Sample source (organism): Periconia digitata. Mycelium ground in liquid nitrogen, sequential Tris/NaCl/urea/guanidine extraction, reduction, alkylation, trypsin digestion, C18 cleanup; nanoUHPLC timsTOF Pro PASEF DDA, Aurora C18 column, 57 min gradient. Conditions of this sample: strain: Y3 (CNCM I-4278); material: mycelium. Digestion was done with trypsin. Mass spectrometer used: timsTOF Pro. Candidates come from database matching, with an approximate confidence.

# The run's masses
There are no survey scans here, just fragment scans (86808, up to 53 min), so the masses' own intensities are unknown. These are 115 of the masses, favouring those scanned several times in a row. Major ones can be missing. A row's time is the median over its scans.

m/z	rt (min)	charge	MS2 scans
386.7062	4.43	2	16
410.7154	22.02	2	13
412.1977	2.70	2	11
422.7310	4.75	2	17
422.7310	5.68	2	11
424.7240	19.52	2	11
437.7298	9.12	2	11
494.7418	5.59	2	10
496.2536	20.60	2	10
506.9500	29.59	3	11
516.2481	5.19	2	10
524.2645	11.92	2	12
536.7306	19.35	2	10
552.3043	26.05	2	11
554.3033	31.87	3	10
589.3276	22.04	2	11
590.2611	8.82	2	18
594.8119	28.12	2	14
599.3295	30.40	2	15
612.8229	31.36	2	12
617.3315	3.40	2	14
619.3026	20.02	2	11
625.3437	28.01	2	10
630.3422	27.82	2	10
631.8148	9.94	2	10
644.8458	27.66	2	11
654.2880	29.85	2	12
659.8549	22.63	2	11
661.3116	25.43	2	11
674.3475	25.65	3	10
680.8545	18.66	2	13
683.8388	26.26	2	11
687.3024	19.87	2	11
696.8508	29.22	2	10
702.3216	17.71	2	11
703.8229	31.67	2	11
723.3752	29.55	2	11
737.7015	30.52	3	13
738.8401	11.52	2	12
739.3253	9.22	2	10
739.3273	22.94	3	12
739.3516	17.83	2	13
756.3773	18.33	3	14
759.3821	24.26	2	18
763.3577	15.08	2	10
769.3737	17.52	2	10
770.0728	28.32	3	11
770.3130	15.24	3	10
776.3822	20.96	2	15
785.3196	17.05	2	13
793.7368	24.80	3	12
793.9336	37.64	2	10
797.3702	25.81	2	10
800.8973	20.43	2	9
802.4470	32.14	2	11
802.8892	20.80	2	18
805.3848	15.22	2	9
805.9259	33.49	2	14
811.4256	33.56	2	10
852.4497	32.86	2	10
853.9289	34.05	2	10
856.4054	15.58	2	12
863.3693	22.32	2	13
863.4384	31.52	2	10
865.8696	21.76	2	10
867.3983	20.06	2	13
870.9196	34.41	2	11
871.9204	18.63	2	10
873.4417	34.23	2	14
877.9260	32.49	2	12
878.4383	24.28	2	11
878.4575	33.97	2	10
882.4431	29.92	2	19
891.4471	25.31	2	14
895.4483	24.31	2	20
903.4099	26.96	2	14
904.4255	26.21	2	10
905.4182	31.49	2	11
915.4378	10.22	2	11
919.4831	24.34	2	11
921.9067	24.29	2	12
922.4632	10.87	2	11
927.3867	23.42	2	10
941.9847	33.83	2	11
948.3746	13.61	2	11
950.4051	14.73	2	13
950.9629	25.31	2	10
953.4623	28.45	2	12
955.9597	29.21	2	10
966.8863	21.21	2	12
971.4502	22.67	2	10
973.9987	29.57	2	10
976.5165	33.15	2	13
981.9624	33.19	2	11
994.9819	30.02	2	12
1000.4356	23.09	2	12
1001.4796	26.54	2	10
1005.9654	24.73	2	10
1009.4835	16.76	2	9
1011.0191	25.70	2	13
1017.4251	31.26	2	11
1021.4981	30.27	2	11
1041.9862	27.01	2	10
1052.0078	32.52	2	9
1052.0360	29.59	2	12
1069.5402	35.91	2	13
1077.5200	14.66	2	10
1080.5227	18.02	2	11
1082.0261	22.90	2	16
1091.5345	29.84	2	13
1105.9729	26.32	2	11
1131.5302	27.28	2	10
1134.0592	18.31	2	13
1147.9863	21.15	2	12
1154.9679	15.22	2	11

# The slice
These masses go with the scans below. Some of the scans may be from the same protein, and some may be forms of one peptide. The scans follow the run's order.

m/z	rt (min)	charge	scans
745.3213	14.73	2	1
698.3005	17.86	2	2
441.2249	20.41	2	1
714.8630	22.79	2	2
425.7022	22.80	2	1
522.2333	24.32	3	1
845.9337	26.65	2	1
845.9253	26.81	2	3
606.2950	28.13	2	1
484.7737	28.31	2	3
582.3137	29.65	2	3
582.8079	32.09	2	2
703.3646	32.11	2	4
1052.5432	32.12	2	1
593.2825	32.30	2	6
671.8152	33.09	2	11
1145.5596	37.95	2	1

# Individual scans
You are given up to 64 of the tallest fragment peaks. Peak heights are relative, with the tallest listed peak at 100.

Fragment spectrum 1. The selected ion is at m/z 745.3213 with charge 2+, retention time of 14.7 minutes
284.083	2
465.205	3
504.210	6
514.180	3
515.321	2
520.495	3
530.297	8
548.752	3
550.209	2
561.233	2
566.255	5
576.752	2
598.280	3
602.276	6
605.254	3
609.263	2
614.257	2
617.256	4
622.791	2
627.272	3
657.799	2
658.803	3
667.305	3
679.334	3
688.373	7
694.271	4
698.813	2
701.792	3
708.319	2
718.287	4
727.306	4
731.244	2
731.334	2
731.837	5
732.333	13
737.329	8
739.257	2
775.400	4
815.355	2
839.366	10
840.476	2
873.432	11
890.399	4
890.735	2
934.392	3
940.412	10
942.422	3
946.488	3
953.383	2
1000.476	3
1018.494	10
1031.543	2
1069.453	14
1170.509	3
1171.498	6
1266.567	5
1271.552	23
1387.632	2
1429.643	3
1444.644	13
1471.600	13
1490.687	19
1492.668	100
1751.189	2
Assigned peaks: y11 = 1271.552 | y9 = 1069.453 | y7 = 839.366 | y8 = 940.412 | internal ETC[Carbamidomethyl]L = 504.210 | y5 = 566.255 | y10 = 1170.509 | y12++ = 701.792 | y4 = 465.205 | y11-H2O++ = 627.272 | y6 = 679.334 | b5 = 550.209 | y10-H2O++ = 576.752
First choice: SMTTETC[Carbamidomethyl]LTTC[Carbamidomethyl]GK (near certain)
Source protein: WSC domain-containing protein (PDIGIT_LOCUS8431, A0A9W4UI75)

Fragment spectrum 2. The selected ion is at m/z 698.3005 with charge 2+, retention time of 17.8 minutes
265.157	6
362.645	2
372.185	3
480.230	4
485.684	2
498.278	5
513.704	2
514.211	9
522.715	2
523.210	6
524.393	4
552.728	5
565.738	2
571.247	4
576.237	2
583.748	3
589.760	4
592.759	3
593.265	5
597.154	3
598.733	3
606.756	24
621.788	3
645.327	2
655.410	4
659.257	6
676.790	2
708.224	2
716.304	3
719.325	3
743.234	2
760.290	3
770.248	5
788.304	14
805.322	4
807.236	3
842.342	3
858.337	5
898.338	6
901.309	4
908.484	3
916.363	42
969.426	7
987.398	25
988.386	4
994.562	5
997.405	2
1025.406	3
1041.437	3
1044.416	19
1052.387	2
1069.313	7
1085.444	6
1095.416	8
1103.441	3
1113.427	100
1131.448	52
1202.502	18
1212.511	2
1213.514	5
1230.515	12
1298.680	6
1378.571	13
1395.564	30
Assigned peaks: b11-H2O = 1113.427 | b11 = 1131.448 | b8 = 916.363 | b9 = 987.398 | b12-H2O++ = 606.756 | b10 = 1044.416 | b7 = 788.304 | b12 = 1230.515 | y2 = 265.157 | b6 = 659.257 | b8-H2O = 898.338 | y7-H2O = 719.325 | b3 = 372.185 | b10-H2O++ = 513.704 | b10++ = 522.715 | b12-H2O = 1212.511 | b9-NH3++ = 485.684
First choice: KQDDGDEQAGSVF (near certain)
Source protein: V-type proton ATPase catalytic subunit A (PDIGIT_LOCUS2931, A0A9W4XRC1)

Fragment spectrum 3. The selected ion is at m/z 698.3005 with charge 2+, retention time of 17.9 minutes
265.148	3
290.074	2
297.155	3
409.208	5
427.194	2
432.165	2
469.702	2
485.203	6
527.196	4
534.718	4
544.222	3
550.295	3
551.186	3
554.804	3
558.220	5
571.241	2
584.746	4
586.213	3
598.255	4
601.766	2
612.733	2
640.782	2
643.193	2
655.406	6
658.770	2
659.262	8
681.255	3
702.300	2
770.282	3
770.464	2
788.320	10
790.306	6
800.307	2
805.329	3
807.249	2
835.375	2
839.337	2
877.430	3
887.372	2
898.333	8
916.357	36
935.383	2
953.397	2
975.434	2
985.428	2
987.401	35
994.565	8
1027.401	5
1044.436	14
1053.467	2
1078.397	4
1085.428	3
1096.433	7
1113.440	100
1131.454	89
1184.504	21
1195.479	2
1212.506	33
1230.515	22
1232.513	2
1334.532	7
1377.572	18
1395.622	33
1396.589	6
Same precursor as scan 2 and at about the same time. Shared peaks include that scan's b6, b7, b8, b9, b10, b11 and b12.
Assigned peaks: b11-H2O = 1113.440 | b11 = 1131.454 | b8 = 916.357 | b9 = 987.401 | b12-H2O = 1212.506 | b12 = 1230.515 | b10 = 1044.436 | b7 = 788.320 | b6 = 659.262 | b9-H2O++ = 485.203 | y4 = 409.208 | b10-NH3 = 1027.401 | b7-H2O = 770.282
First choice: KQDDGDEQAGSVF (near certain)
Source protein: V-type proton ATPase catalytic subunit A (PDIGIT_LOCUS2931, A0A9W4XRC1)

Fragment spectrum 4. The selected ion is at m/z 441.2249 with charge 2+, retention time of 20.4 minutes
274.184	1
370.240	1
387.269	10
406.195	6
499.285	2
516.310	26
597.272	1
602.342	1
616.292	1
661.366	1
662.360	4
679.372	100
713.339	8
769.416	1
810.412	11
Assigned peaks: y5 = 679.372 | y4 = 516.310 | y6 = 810.412 | y3 = 387.269 | internal YEL = 406.195 | y4-NH3 = 499.285 | y3-NH3 = 370.240 | y5-H2O = 661.366 | y2 = 274.184
First choice: AMYELVR (near certain)
Source protein: V-type proton ATPase catalytic subunit A (PDIGIT_LOCUS2931, A0A9W4XRC1)

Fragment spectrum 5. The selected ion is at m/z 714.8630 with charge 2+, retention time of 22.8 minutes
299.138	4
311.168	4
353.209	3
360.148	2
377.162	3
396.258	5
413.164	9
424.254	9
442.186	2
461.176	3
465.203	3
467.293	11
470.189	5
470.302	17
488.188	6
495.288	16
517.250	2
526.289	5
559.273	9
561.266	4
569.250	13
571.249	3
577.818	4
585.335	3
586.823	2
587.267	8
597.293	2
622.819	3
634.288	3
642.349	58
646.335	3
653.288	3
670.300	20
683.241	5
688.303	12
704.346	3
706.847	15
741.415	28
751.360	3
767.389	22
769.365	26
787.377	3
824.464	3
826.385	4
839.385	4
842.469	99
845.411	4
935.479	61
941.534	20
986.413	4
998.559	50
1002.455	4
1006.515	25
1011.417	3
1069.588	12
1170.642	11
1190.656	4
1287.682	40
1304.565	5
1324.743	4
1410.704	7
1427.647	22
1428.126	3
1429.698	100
Assigned peaks: y8 = 842.469 | y6 = 642.349 | y10 = 998.559 | y7 = 741.415 | b8-H2O = 769.365 | y9 = 941.534 | b7-H2O = 670.300 | y4 = 470.302 | b6-H2O = 569.250 | b7 = 688.303 | y11 = 1069.588 | y12 = 1170.642 | b4-H2O = 413.164 | b6 = 587.267 | b5 = 488.188 | b5-H2O = 470.189 | y11-H2O++ = 526.289 | b9-H2O = 826.385 | b8 = 787.377 | y8-H2O = 824.464 | y5 = 585.335
First choice: EETAGVTVGDPVVR (near certain)
Source protein: V-type proton ATPase catalytic subunit A (PDIGIT_LOCUS2931, A0A9W4XRC1)

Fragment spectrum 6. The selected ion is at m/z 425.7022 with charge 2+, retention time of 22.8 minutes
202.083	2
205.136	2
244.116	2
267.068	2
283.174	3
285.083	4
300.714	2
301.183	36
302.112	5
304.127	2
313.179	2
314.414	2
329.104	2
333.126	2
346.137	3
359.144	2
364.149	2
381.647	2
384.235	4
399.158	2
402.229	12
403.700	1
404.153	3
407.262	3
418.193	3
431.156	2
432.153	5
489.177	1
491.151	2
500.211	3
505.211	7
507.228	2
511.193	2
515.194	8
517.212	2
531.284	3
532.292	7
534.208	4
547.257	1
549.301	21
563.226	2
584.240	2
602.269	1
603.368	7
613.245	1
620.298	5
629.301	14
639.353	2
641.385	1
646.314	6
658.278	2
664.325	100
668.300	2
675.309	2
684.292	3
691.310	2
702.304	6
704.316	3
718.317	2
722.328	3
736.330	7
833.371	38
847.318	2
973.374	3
Assigned peaks: y6 = 664.325 | y3 = 301.183 | y5 = 549.301 | y4 = 402.229 | y6-H2O = 646.314 | b2 = 302.112 | y5-H2O = 531.284 | internal DFT-H2O = 346.137 | y3-H2O = 283.174 | b6 = 704.316 | internal DFT = 364.149
First choice: WDFTPGK (near certain)
Source protein: V-type proton ATPase catalytic subunit A (PDIGIT_LOCUS2931, A0A9W4XRC1)

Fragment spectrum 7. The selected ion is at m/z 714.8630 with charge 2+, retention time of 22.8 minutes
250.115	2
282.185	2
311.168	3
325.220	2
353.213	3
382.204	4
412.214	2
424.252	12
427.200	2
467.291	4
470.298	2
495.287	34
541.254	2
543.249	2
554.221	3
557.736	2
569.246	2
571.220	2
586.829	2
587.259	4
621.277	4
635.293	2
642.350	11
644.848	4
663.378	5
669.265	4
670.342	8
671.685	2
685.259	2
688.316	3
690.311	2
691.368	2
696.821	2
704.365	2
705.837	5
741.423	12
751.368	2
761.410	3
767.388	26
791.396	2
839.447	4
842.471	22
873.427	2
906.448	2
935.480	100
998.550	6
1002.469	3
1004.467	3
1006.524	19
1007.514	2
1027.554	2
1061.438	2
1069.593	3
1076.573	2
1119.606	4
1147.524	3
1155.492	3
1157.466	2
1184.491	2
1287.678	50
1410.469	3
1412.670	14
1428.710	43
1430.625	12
Same precursor as scan 5 and at about the same time. The peaks in common include scan 5's b6, b7, y4, y6, y7, y8, y10 and y11.
Assigned peaks: y8 = 842.471 | y7 = 741.423 | y6 = 642.350 | y10 = 998.550 | b6 = 587.259 | y11 = 1069.593 | b7 = 688.316 | y4 = 470.298 | b6-H2O = 569.246
First choice: EETAGVTVGDPVVR (likely)
Source protein: V-type proton ATPase catalytic subunit A (PDIGIT_LOCUS2931, A0A9W4XRC1), if the peptide is right

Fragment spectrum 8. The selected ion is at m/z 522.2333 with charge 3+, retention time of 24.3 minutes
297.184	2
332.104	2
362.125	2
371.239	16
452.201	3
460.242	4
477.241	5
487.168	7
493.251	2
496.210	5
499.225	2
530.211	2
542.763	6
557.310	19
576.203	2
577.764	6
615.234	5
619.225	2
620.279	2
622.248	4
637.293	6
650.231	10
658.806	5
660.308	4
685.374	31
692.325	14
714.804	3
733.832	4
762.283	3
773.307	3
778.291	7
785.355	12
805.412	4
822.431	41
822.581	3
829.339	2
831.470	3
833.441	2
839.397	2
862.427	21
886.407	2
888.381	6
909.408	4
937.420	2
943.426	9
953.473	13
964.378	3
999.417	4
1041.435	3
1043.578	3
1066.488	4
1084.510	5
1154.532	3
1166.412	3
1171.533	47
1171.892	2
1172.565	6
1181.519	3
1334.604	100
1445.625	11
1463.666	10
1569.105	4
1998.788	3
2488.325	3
Assigned peaks: y10 = 1334.604 | y9 = 1171.533 | y6 = 822.431 | y5 = 685.374 | y4 = 557.310 | y3 = 371.239 | y7 = 953.473 | y11-H2O = 1445.625 | y11 = 1463.666 | y9-NH3++ = 577.764 | y8++ = 542.763 | y8 = 1084.510 | y10-H2O++ = 658.806 | y7++ = 477.241 | y6-NH3 = 805.412 | y9-NH3 = 1154.532 | internal HQW = 452.201
First choice: TEYSMMHQWPVR (near certain)
Source protein: V-type proton ATPase catalytic subunit A (PDIGIT_LOCUS2931, A0A9W4XRC1)

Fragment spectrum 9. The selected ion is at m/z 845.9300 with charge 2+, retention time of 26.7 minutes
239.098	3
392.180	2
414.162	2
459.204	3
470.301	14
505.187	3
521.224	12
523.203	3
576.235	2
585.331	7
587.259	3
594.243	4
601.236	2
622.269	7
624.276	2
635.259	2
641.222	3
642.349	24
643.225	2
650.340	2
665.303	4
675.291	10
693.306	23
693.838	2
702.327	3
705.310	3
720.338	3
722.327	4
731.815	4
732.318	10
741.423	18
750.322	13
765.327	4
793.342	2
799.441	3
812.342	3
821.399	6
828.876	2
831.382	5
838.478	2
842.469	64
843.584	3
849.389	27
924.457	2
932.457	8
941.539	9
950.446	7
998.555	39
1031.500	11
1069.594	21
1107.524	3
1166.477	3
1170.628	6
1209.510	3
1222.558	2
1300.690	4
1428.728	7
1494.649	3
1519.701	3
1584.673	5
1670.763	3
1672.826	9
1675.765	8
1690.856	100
Against scan 5, this peptide measures about 262.13 Da heavier. Shared peaks include that scan's y5, y6, y7, y8, y9, y10, y11 and y12. Moved by the same mass: scan 5's b5 to 750.322 (b7 here), b6 to 849.389 (b8 here), b7 to 950.446 (b9 here).
Assigned peaks: p = 1690.856 | y8 = 842.469 | y10 = 998.555 | b8 = 849.389 | y6 = 642.349 | b6 = 693.306 | y11 = 1069.594 | y7 = 741.423 | y4 = 470.301 | b7 = 750.322 | b4 = 521.224 | b10-H2O = 1031.500 | b7-H2O = 732.318 | b6-H2O = 675.291 | y9 = 941.539 | b5 = 622.269 | y14 = 1428.728 | y5 = 585.331 | b9 = 950.446 | y12 = 1170.628 | a8 = 821.399 | b8-H2O = 831.382 | a7 = 722.327 | internal YEET = 523.203 | y13++ = 650.340 | b3 = 392.180
First choice: VYEETAGVTVGDPVVR (near certain)
Source protein: V-type proton ATPase catalytic subunit A (PDIGIT_LOCUS2931, A0A9W4XRC1)

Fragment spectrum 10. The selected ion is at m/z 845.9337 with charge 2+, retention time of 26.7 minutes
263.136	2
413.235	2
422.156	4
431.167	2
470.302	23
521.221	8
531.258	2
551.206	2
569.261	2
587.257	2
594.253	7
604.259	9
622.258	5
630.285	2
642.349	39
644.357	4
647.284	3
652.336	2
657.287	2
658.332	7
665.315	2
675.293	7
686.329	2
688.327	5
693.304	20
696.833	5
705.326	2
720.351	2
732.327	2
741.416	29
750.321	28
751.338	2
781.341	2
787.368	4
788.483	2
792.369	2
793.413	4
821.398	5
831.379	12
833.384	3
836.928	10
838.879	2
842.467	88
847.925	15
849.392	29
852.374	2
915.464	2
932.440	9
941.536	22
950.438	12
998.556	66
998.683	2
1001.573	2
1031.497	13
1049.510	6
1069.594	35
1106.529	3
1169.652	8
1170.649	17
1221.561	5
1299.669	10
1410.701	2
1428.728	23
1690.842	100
The same precursor as scan 9 and at about the same time. Recurring here: that scan's y6, y7, y8, y9, y10, y11, y12 and y14.
Assigned peaks: p = 1690.842 | y8 = 842.467 | y10 = 998.556 | y6 = 642.349 | y11 = 1069.594 | b8 = 849.392 | y7 = 741.416 | b7 = 750.321 | y4 = 470.302 | y14 = 1428.728 | y9 = 941.536 | b6 = 693.304 | y12 = 1170.649 | b10-H2O = 1031.497 | b8-H2O = 831.379 | b9 = 950.438 | y13 = 1299.669 | p-H2O++ = 836.928 | b9-H2O = 932.440 | b5-H2O = 604.259 | b4 = 521.221 | b6-H2O = 675.293 | b10 = 1049.510 | b5 = 622.258 | a8 = 821.398 | b12 = 1221.561 | internal YEE = 422.156 | b11 = 1106.529 | b2 = 263.136 | y14-H2O = 1410.701
First choice: VYEETAGVTVGDPVVR (near certain)
Source protein: V-type proton ATPase catalytic subunit A (PDIGIT_LOCUS2931, A0A9W4XRC1)

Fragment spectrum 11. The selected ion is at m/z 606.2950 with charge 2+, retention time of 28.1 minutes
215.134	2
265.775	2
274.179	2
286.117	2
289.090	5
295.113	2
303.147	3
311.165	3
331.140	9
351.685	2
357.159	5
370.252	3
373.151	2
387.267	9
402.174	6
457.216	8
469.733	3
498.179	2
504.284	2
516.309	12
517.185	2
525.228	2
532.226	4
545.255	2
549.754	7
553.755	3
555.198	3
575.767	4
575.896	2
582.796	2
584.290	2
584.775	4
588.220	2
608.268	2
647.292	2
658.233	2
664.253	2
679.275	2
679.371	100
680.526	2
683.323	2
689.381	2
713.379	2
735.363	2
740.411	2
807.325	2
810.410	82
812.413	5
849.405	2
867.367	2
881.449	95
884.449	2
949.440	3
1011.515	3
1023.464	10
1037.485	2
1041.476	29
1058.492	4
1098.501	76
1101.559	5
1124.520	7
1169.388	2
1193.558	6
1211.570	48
Against scan 4, this peptide measures about 330.14 Da heavier. The peaks in common include that scan's y3, y4, y5 and y6.
Assigned peaks: y5 = 679.371 | y7 = 881.449 | y6 = 810.410 | y9 = 1098.501 | y8 = 1041.476 | y4 = 516.309 | y8-H2O = 1023.464 | b3 = 331.140 | y3 = 387.267 | y9++ = 549.754 | b4 = 402.174 | a3 = 303.147
First choice: IGC[Carbamidomethyl]AMYELVR (near certain)
Source protein: V-type proton ATPase catalytic subunit A (PDIGIT_LOCUS2931, A0A9W4XRC1)

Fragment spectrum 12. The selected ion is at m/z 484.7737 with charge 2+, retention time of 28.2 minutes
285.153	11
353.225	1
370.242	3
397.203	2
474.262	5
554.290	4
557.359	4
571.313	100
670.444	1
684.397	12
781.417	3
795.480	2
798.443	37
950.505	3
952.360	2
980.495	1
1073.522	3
Assigned peaks: y5 = 571.313 | y7 = 798.443 | y6 = 684.397 | b3 = 285.153 | y4 = 474.262 | y5-NH3 = 554.290 | y7-NH3 = 781.417 | internal PALD = 397.203
First choice: GINIPALDR (near certain)
Source protein: V-type proton ATPase catalytic subunit A (PDIGIT_LOCUS2931, A0A9W4XRC1)

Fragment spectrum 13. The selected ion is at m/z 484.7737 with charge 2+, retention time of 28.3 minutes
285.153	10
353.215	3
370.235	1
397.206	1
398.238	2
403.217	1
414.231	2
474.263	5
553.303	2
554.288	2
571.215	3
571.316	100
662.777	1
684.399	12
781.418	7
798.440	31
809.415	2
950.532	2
Same precursor as scan 12 and at about the same time. The peaks in common include that scan's b3, y4, y5, y6 and y7.
Assigned peaks: y5 = 571.316 | y7 = 798.440 | y6 = 684.399 | b3 = 285.153 | y7-NH3 = 781.418 | y4 = 474.263 | y5-NH3 = 554.288 | b4 = 398.238 | y5-H2O = 553.303 | internal PALD = 397.206
First choice: GINIPALDR (near certain)
Source protein: V-type proton ATPase catalytic subunit A (PDIGIT_LOCUS2931, A0A9W4XRC1)

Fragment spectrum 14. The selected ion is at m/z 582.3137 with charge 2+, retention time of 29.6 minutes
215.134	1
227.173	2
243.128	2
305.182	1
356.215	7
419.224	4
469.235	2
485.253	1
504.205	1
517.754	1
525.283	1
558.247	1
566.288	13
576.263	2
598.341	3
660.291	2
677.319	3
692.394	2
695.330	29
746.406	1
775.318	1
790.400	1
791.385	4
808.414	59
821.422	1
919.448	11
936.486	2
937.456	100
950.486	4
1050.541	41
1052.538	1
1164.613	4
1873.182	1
Assigned peaks: y8 = 937.456 | y7 = 808.414 | y9 = 1050.541 | y6 = 695.330 | y5 = 566.288 | y8-H2O = 919.448 | b3 = 356.215 | y7-NH3 = 791.385 | y4 = 419.224 | b5 = 598.341 | y6-H2O = 677.319 | b2 = 227.173 | y8++ = 469.235 | y3 = 305.182 | y7-H2O = 790.400
First choice: ILELEFNGTK (near certain)
Source protein: V-type proton ATPase catalytic subunit A (PDIGIT_LOCUS2931, A0A9W4XRC1)

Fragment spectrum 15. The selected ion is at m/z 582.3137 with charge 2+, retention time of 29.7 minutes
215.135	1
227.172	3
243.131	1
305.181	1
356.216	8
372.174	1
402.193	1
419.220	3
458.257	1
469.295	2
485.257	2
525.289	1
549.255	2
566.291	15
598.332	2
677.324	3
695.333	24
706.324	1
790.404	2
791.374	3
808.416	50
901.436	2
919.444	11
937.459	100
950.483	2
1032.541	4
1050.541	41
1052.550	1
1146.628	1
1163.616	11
Same precursor as scan 14 and at about the same time. The peaks in common include that scan's b3, y3, y4, y5, y6, y7, y8 and y9.
Assigned peaks: y8 = 937.459 | y7 = 808.416 | y9 = 1050.541 | y6 = 695.333 | y5 = 566.291 | y8-H2O = 919.444 | b3 = 356.216 | y6-H2O = 677.324 | y4 = 419.220 | b2 = 227.172 | b4 = 469.295 | internal LELE = 485.257 | y7-H2O = 790.404 | y3 = 305.181 | internal LE = 243.131 | internal ELE = 372.174 | y4-NH3 = 402.193
First choice: ILELEFNGTK (near certain)
Source protein: V-type proton ATPase catalytic subunit A (PDIGIT_LOCUS2931, A0A9W4XRC1)

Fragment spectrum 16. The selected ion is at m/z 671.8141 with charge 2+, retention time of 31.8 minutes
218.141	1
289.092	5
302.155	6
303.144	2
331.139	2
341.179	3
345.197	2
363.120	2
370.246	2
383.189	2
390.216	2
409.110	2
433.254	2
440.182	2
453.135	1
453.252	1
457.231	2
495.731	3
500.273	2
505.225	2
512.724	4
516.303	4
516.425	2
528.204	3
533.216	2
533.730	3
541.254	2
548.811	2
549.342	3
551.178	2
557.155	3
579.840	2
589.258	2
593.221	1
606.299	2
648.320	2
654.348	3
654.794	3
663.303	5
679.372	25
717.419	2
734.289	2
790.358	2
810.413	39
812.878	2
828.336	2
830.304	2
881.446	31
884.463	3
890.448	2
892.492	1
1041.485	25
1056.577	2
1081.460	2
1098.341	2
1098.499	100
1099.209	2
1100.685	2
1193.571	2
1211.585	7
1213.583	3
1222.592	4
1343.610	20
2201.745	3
Against scan 11, this peptide measures about 131.04 Da heavier. Recurring here: that scan's y4, y5, y6, y7, y8 and y9. Moved by the same mass: that scan's b4 to 533.216 (b5 here).
Assigned peaks: y9 = 1098.499 | y6 = 810.413 | y7 = 881.446 | y5 = 679.372 | y8 = 1041.485 | y10 = 1211.585 | b3 = 302.155 | p-NH3++ = 663.303 | y4 = 516.303 | y8-NH3++ = 512.724 | a5 = 505.225 | y10++ = 606.299 | internal IGC[Carbamidomethyl] = 331.139 | y10-H2O = 1193.571 | y9-NH3 = 1081.460 | y3-NH3 = 370.246 | b5 = 533.216
First choice: MIGC[Carbamidomethyl]AMYELVR (near certain)
Source protein: V-type proton ATPase catalytic subunit A (PDIGIT_LOCUS2931, A0A9W4XRC1)

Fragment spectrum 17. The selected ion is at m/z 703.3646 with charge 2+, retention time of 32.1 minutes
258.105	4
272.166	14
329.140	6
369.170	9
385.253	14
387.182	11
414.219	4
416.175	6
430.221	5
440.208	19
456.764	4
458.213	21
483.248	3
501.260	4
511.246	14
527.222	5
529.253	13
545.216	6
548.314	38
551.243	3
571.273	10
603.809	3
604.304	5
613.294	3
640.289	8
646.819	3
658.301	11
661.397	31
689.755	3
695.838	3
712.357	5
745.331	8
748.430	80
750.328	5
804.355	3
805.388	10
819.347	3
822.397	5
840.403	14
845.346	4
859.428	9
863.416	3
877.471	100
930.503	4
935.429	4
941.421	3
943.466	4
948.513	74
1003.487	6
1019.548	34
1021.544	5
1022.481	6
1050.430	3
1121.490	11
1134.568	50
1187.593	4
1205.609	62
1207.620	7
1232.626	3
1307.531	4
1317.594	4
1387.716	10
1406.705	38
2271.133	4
Assigned peaks: y7 = 877.471 | y6 = 748.430 | y8 = 948.513 | y11 = 1205.609 | b11 = 1134.568 | y4 = 548.314 | y9 = 1019.548 | y5 = 661.397 | b5-H2O = 440.208 | y3 = 385.253 | b9-H2O = 840.403 | b6-H2O = 511.246 | y2 = 272.166 | b6 = 529.253 | b7 = 658.301 | b4 = 387.182 | b4-H2O = 369.170 | b8 = 745.331 | b7-H2O = 640.289 | internal ADA = 258.105 | y11-H2O = 1187.593 | a6 = 501.260 | y8-H2O = 930.503
First choice: SIADAAESIYIPR (near certain)
Source protein: V-type proton ATPase catalytic subunit A (PDIGIT_LOCUS2931, A0A9W4XRC1)

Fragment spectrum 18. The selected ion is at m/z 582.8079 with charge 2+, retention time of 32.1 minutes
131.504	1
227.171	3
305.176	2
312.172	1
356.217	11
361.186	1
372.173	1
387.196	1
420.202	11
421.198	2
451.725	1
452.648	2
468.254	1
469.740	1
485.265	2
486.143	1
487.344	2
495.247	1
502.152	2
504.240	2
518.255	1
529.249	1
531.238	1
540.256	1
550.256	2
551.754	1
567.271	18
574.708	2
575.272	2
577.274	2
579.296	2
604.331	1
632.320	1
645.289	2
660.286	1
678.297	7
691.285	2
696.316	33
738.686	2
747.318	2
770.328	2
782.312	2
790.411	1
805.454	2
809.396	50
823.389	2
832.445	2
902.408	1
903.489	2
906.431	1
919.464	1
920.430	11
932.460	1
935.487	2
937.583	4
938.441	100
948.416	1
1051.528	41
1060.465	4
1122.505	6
Relative to scan 14, this peptide measures about 0.99 Da heavier. Shared peaks include scan 14's b2, b3 and y3. Shifted by that mass: scan 14's y4 to 420.202, y5 to 567.271, y6 to 696.316, y7 to 809.396, y8 to 938.441.
Assigned peaks: y8 = 938.441 | y7 = 809.396 | y9 = 1051.528 | y6 = 696.316 | y5 = 567.271 | b3 = 356.217 | y4 = 420.202 | y8-H2O = 920.430 | y6-H2O = 678.297 | b2 = 227.171 | y5-NH3 = 550.256 | y3 = 305.176 | internal ELE = 372.173
First choice: ILELEFN[Deamidated]GTK (near certain)
Source protein: V-type proton ATPase catalytic subunit A (PDIGIT_LOCUS2931, A0A9W4XRC1)

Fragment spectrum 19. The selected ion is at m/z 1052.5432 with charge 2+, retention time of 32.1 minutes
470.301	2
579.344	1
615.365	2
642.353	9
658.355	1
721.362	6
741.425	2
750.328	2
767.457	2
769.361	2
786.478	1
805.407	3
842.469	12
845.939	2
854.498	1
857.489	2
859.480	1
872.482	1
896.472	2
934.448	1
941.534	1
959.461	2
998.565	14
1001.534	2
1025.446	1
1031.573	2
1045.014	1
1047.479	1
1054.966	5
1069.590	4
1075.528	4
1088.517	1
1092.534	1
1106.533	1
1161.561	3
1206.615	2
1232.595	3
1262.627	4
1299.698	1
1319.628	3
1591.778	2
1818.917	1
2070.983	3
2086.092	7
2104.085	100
Against scan 10, the neutral mass is about 413.22 Da heavier. Shared peaks include that scan's y4, y6, y7, y8, y9, y10 and y11. Shifted by that mass: scan 10's b4 to 934.448 (b8 here), b6 to 1106.533 (b10 here), b8 to 1262.627 (b12 here).
Assigned peaks: p = 2104.085 | y10 = 998.565 | y8 = 842.469 | y6 = 642.353 | b12 = 1262.627 | y11 = 1069.590 | b7 = 805.407 | y4 = 470.301 | y16++ = 845.939 | y15 = 1591.778 | y7 = 741.425 | b8 = 934.448 | b6-H2O = 658.355 | y9 = 941.534 | b10 = 1106.533 | y17 = 1818.917 | b10-H2O = 1088.517 | y13 = 1299.698
First choice: ATIQVYEETAGVTVGDPVVR (near certain)
Source protein: V-type proton ATPase catalytic subunit A (PDIGIT_LOCUS2931, A0A9W4XRC1)

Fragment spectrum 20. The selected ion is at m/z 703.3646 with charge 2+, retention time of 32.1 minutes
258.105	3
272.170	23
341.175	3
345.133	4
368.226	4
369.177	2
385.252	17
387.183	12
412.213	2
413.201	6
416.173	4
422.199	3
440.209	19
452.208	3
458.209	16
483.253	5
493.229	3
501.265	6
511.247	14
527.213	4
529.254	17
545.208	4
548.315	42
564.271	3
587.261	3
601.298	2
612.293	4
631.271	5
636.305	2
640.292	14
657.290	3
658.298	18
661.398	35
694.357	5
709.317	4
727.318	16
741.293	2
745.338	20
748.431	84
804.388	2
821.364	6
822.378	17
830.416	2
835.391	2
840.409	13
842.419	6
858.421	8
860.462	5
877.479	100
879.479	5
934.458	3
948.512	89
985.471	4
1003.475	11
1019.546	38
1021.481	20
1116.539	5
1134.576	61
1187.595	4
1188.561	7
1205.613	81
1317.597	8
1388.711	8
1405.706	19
Same precursor as scan 17 and at about the same time. Shared peaks include scan 17's y3, y4, y5, y6, y7, y8, y9 and y11.
Assigned peaks: y7 = 877.479 | y8 = 948.512 | y6 = 748.431 | y11 = 1205.613 | b11 = 1134.576 | y4 = 548.315 | y9 = 1019.546 | y5 = 661.398 | y2 = 272.170 | b10 = 1021.481 | b8 = 745.338 | b5-H2O = 440.209 | b7 = 658.298 | b6 = 529.254 | y3 = 385.252 | b8-H2O = 727.318 | b7-H2O = 640.292 | b6-H2O = 511.247 | b9-H2O = 840.409 | b4 = 387.183 | b10-H2O = 1003.475 | b9 = 858.421 | y11-NH3 = 1188.561 | y9-H2O++ = 501.265 | p-H2O++ = 694.357 | b11-H2O = 1116.539 | y7-NH3 = 860.462 | y11-H2O = 1187.595 | y3-NH3 = 368.226 | internal ESIY = 493.229 | internal ADA = 258.105 | a9 = 830.416 | b4-H2O = 369.177
First choice: SIADAAESIYIPR (near certain)
Source protein: V-type proton ATPase catalytic subunit A (PDIGIT_LOCUS2931, A0A9W4XRC1)

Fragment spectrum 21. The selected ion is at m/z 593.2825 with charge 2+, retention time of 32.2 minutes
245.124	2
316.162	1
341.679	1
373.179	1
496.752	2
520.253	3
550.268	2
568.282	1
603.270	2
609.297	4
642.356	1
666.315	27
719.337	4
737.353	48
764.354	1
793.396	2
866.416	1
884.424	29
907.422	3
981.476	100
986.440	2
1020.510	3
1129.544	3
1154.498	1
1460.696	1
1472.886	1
Assigned peaks: y9 = 981.476 | y7 = 737.353 | y8 = 884.424 | y6 = 666.315 | y7-H2O = 719.337 | y5 = 609.297 | b5 = 520.253 | y8-H2O = 866.416 | internal PFA = 316.162
First choice: GFPFAGTEFGR (near certain)
Source protein: WSC domain-containing protein (PDIGIT_LOCUS8431, A0A9W4UI75)

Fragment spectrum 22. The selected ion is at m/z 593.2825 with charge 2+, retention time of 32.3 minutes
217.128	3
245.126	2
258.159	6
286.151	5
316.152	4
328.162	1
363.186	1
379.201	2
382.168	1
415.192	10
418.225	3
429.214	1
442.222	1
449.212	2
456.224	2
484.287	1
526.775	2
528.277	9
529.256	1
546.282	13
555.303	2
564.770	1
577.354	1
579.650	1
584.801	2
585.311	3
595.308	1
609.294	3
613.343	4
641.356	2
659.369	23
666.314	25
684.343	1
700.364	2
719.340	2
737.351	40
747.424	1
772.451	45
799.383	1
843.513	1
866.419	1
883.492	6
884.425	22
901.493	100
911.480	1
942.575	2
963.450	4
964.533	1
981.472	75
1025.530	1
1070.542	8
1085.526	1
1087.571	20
The same precursor as scan 21 and at about the same time. The peaks in common include that scan's y5, y6, y7, y8 and y9.
Assigned peaks: y9 = 981.472 | y7 = 737.351 | y6 = 666.314 | y8 = 884.425 | y9-H2O = 963.450 | y5 = 609.294 | y3 = 379.201 | y7-H2O = 719.340 | b4 = 449.212 | y10++ = 564.770 | y8-H2O = 866.419
First choice: GFPFAGTEFGR (near certain)
Source protein: WSC domain-containing protein (PDIGIT_LOCUS8431, A0A9W4UI75)
Probably mixed in: VWELLQEAAK, charge 2, m/z 593.82; its peaks: b2 = 286.151 | b3 = 415.192 | y4 = 418.225 | b4 = 528.277 | y5 = 546.282 | b5 = 641.356 | y6 = 659.369 | y7 = 772.451 | y8 = 901.493 | y9 = 1087.571

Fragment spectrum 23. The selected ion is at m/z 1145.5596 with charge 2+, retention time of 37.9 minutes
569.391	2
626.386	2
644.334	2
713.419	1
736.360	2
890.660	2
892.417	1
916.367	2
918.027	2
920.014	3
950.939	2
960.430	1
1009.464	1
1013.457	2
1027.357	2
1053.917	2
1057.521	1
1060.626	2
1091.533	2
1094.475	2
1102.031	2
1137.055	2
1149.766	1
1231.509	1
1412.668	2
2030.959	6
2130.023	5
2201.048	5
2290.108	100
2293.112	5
Assigned peaks: p = 2290.108 | b20 = 2030.959 | b22 = 2201.048 | b21 = 2130.023 | p-NH3++ = 1137.055 | b19-NH3++ = 950.939 | y7 = 626.386 | b8 = 916.367 | y8 = 713.419
First choice: KQDDGDEQAGSVFSISGPVIVAA (very likely)
Source protein: V-type proton ATPase catalytic subunit A (PDIGIT_LOCUS2931, A0A9W4XRC1)

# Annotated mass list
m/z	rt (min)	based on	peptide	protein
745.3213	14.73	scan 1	SMTTETC[Carbamidomethyl]LTTC[Carbamidomethyl]GK	WSC domain-containing protein (A0A9W4UI75)
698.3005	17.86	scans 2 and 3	KQDDGDEQAGSVF	V-type proton ATPase catalytic subunit A (A0A9W4XRC1)
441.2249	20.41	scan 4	AMYELVR	V-type proton ATPase catalytic subunit A (A0A9W4XRC1)
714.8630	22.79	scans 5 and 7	EETAGVTVGDPVVR	V-type proton ATPase catalytic subunit A (A0A9W4XRC1)
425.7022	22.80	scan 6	WDFTPGK	V-type proton ATPase catalytic subunit A (A0A9W4XRC1)
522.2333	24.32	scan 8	TEYSMMHQWPVR	V-type proton ATPase catalytic subunit A (A0A9W4XRC1)
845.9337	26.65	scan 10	VYEETAGVTVGDPVVR	V-type proton ATPase catalytic subunit A (A0A9W4XRC1)
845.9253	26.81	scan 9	VYEETAGVTVGDPVVR	V-type proton ATPase catalytic subunit A (A0A9W4XRC1)
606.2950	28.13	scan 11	IGC[Carbamidomethyl]AMYELVR	V-type proton ATPase catalytic subunit A (A0A9W4XRC1)
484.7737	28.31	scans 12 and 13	GINIPALDR	V-type proton ATPase catalytic subunit A (A0A9W4XRC1)
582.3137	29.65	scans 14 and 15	ILELEFNGTK	V-type proton ATPase catalytic subunit A (A0A9W4XRC1)
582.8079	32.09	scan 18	ILELEFN[Deamidated]GTK	V-type proton ATPase catalytic subunit A (A0A9W4XRC1)
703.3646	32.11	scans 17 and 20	SIADAAESIYIPR	V-type proton ATPase catalytic subunit A (A0A9W4XRC1)
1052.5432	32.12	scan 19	ATIQVYEETAGVTVGDPVVR	V-type proton ATPase catalytic subunit A (A0A9W4XRC1)
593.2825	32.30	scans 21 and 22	GFPFAGTEFGR	WSC domain-containing protein (A0A9W4UI75)
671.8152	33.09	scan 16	MIGC[Carbamidomethyl]AMYELVR	V-type proton ATPase catalytic subunit A (A0A9W4XRC1)
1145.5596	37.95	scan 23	KQDDGDEQAGSVFSISGPVIVAA	V-type proton ATPase catalytic subunit A (A0A9W4XRC1)

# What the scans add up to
- Scans 1, 21 and 22: 2 peptides of WSC domain-containing protein (PDIGIT_LOCUS8431, A0A9W4UI75). These scans cover residues 27-39 and 41-51 of its 304 residues.
- Scans 2, 3, 4, 5, 6, 8, 9, 10, 11, 12, 13, 14, 15, 16, 17, 18, 19, 20 and 23: 13 peptides of V-type proton ATPase catalytic subunit A (PDIGIT_LOCUS2931, A0A9W4XRC1). These scans cover residues 97-119, 121-131, 149-168, 195-216, 220-226 and 278-299 of its 708 residues. Scan 7 may belong here too.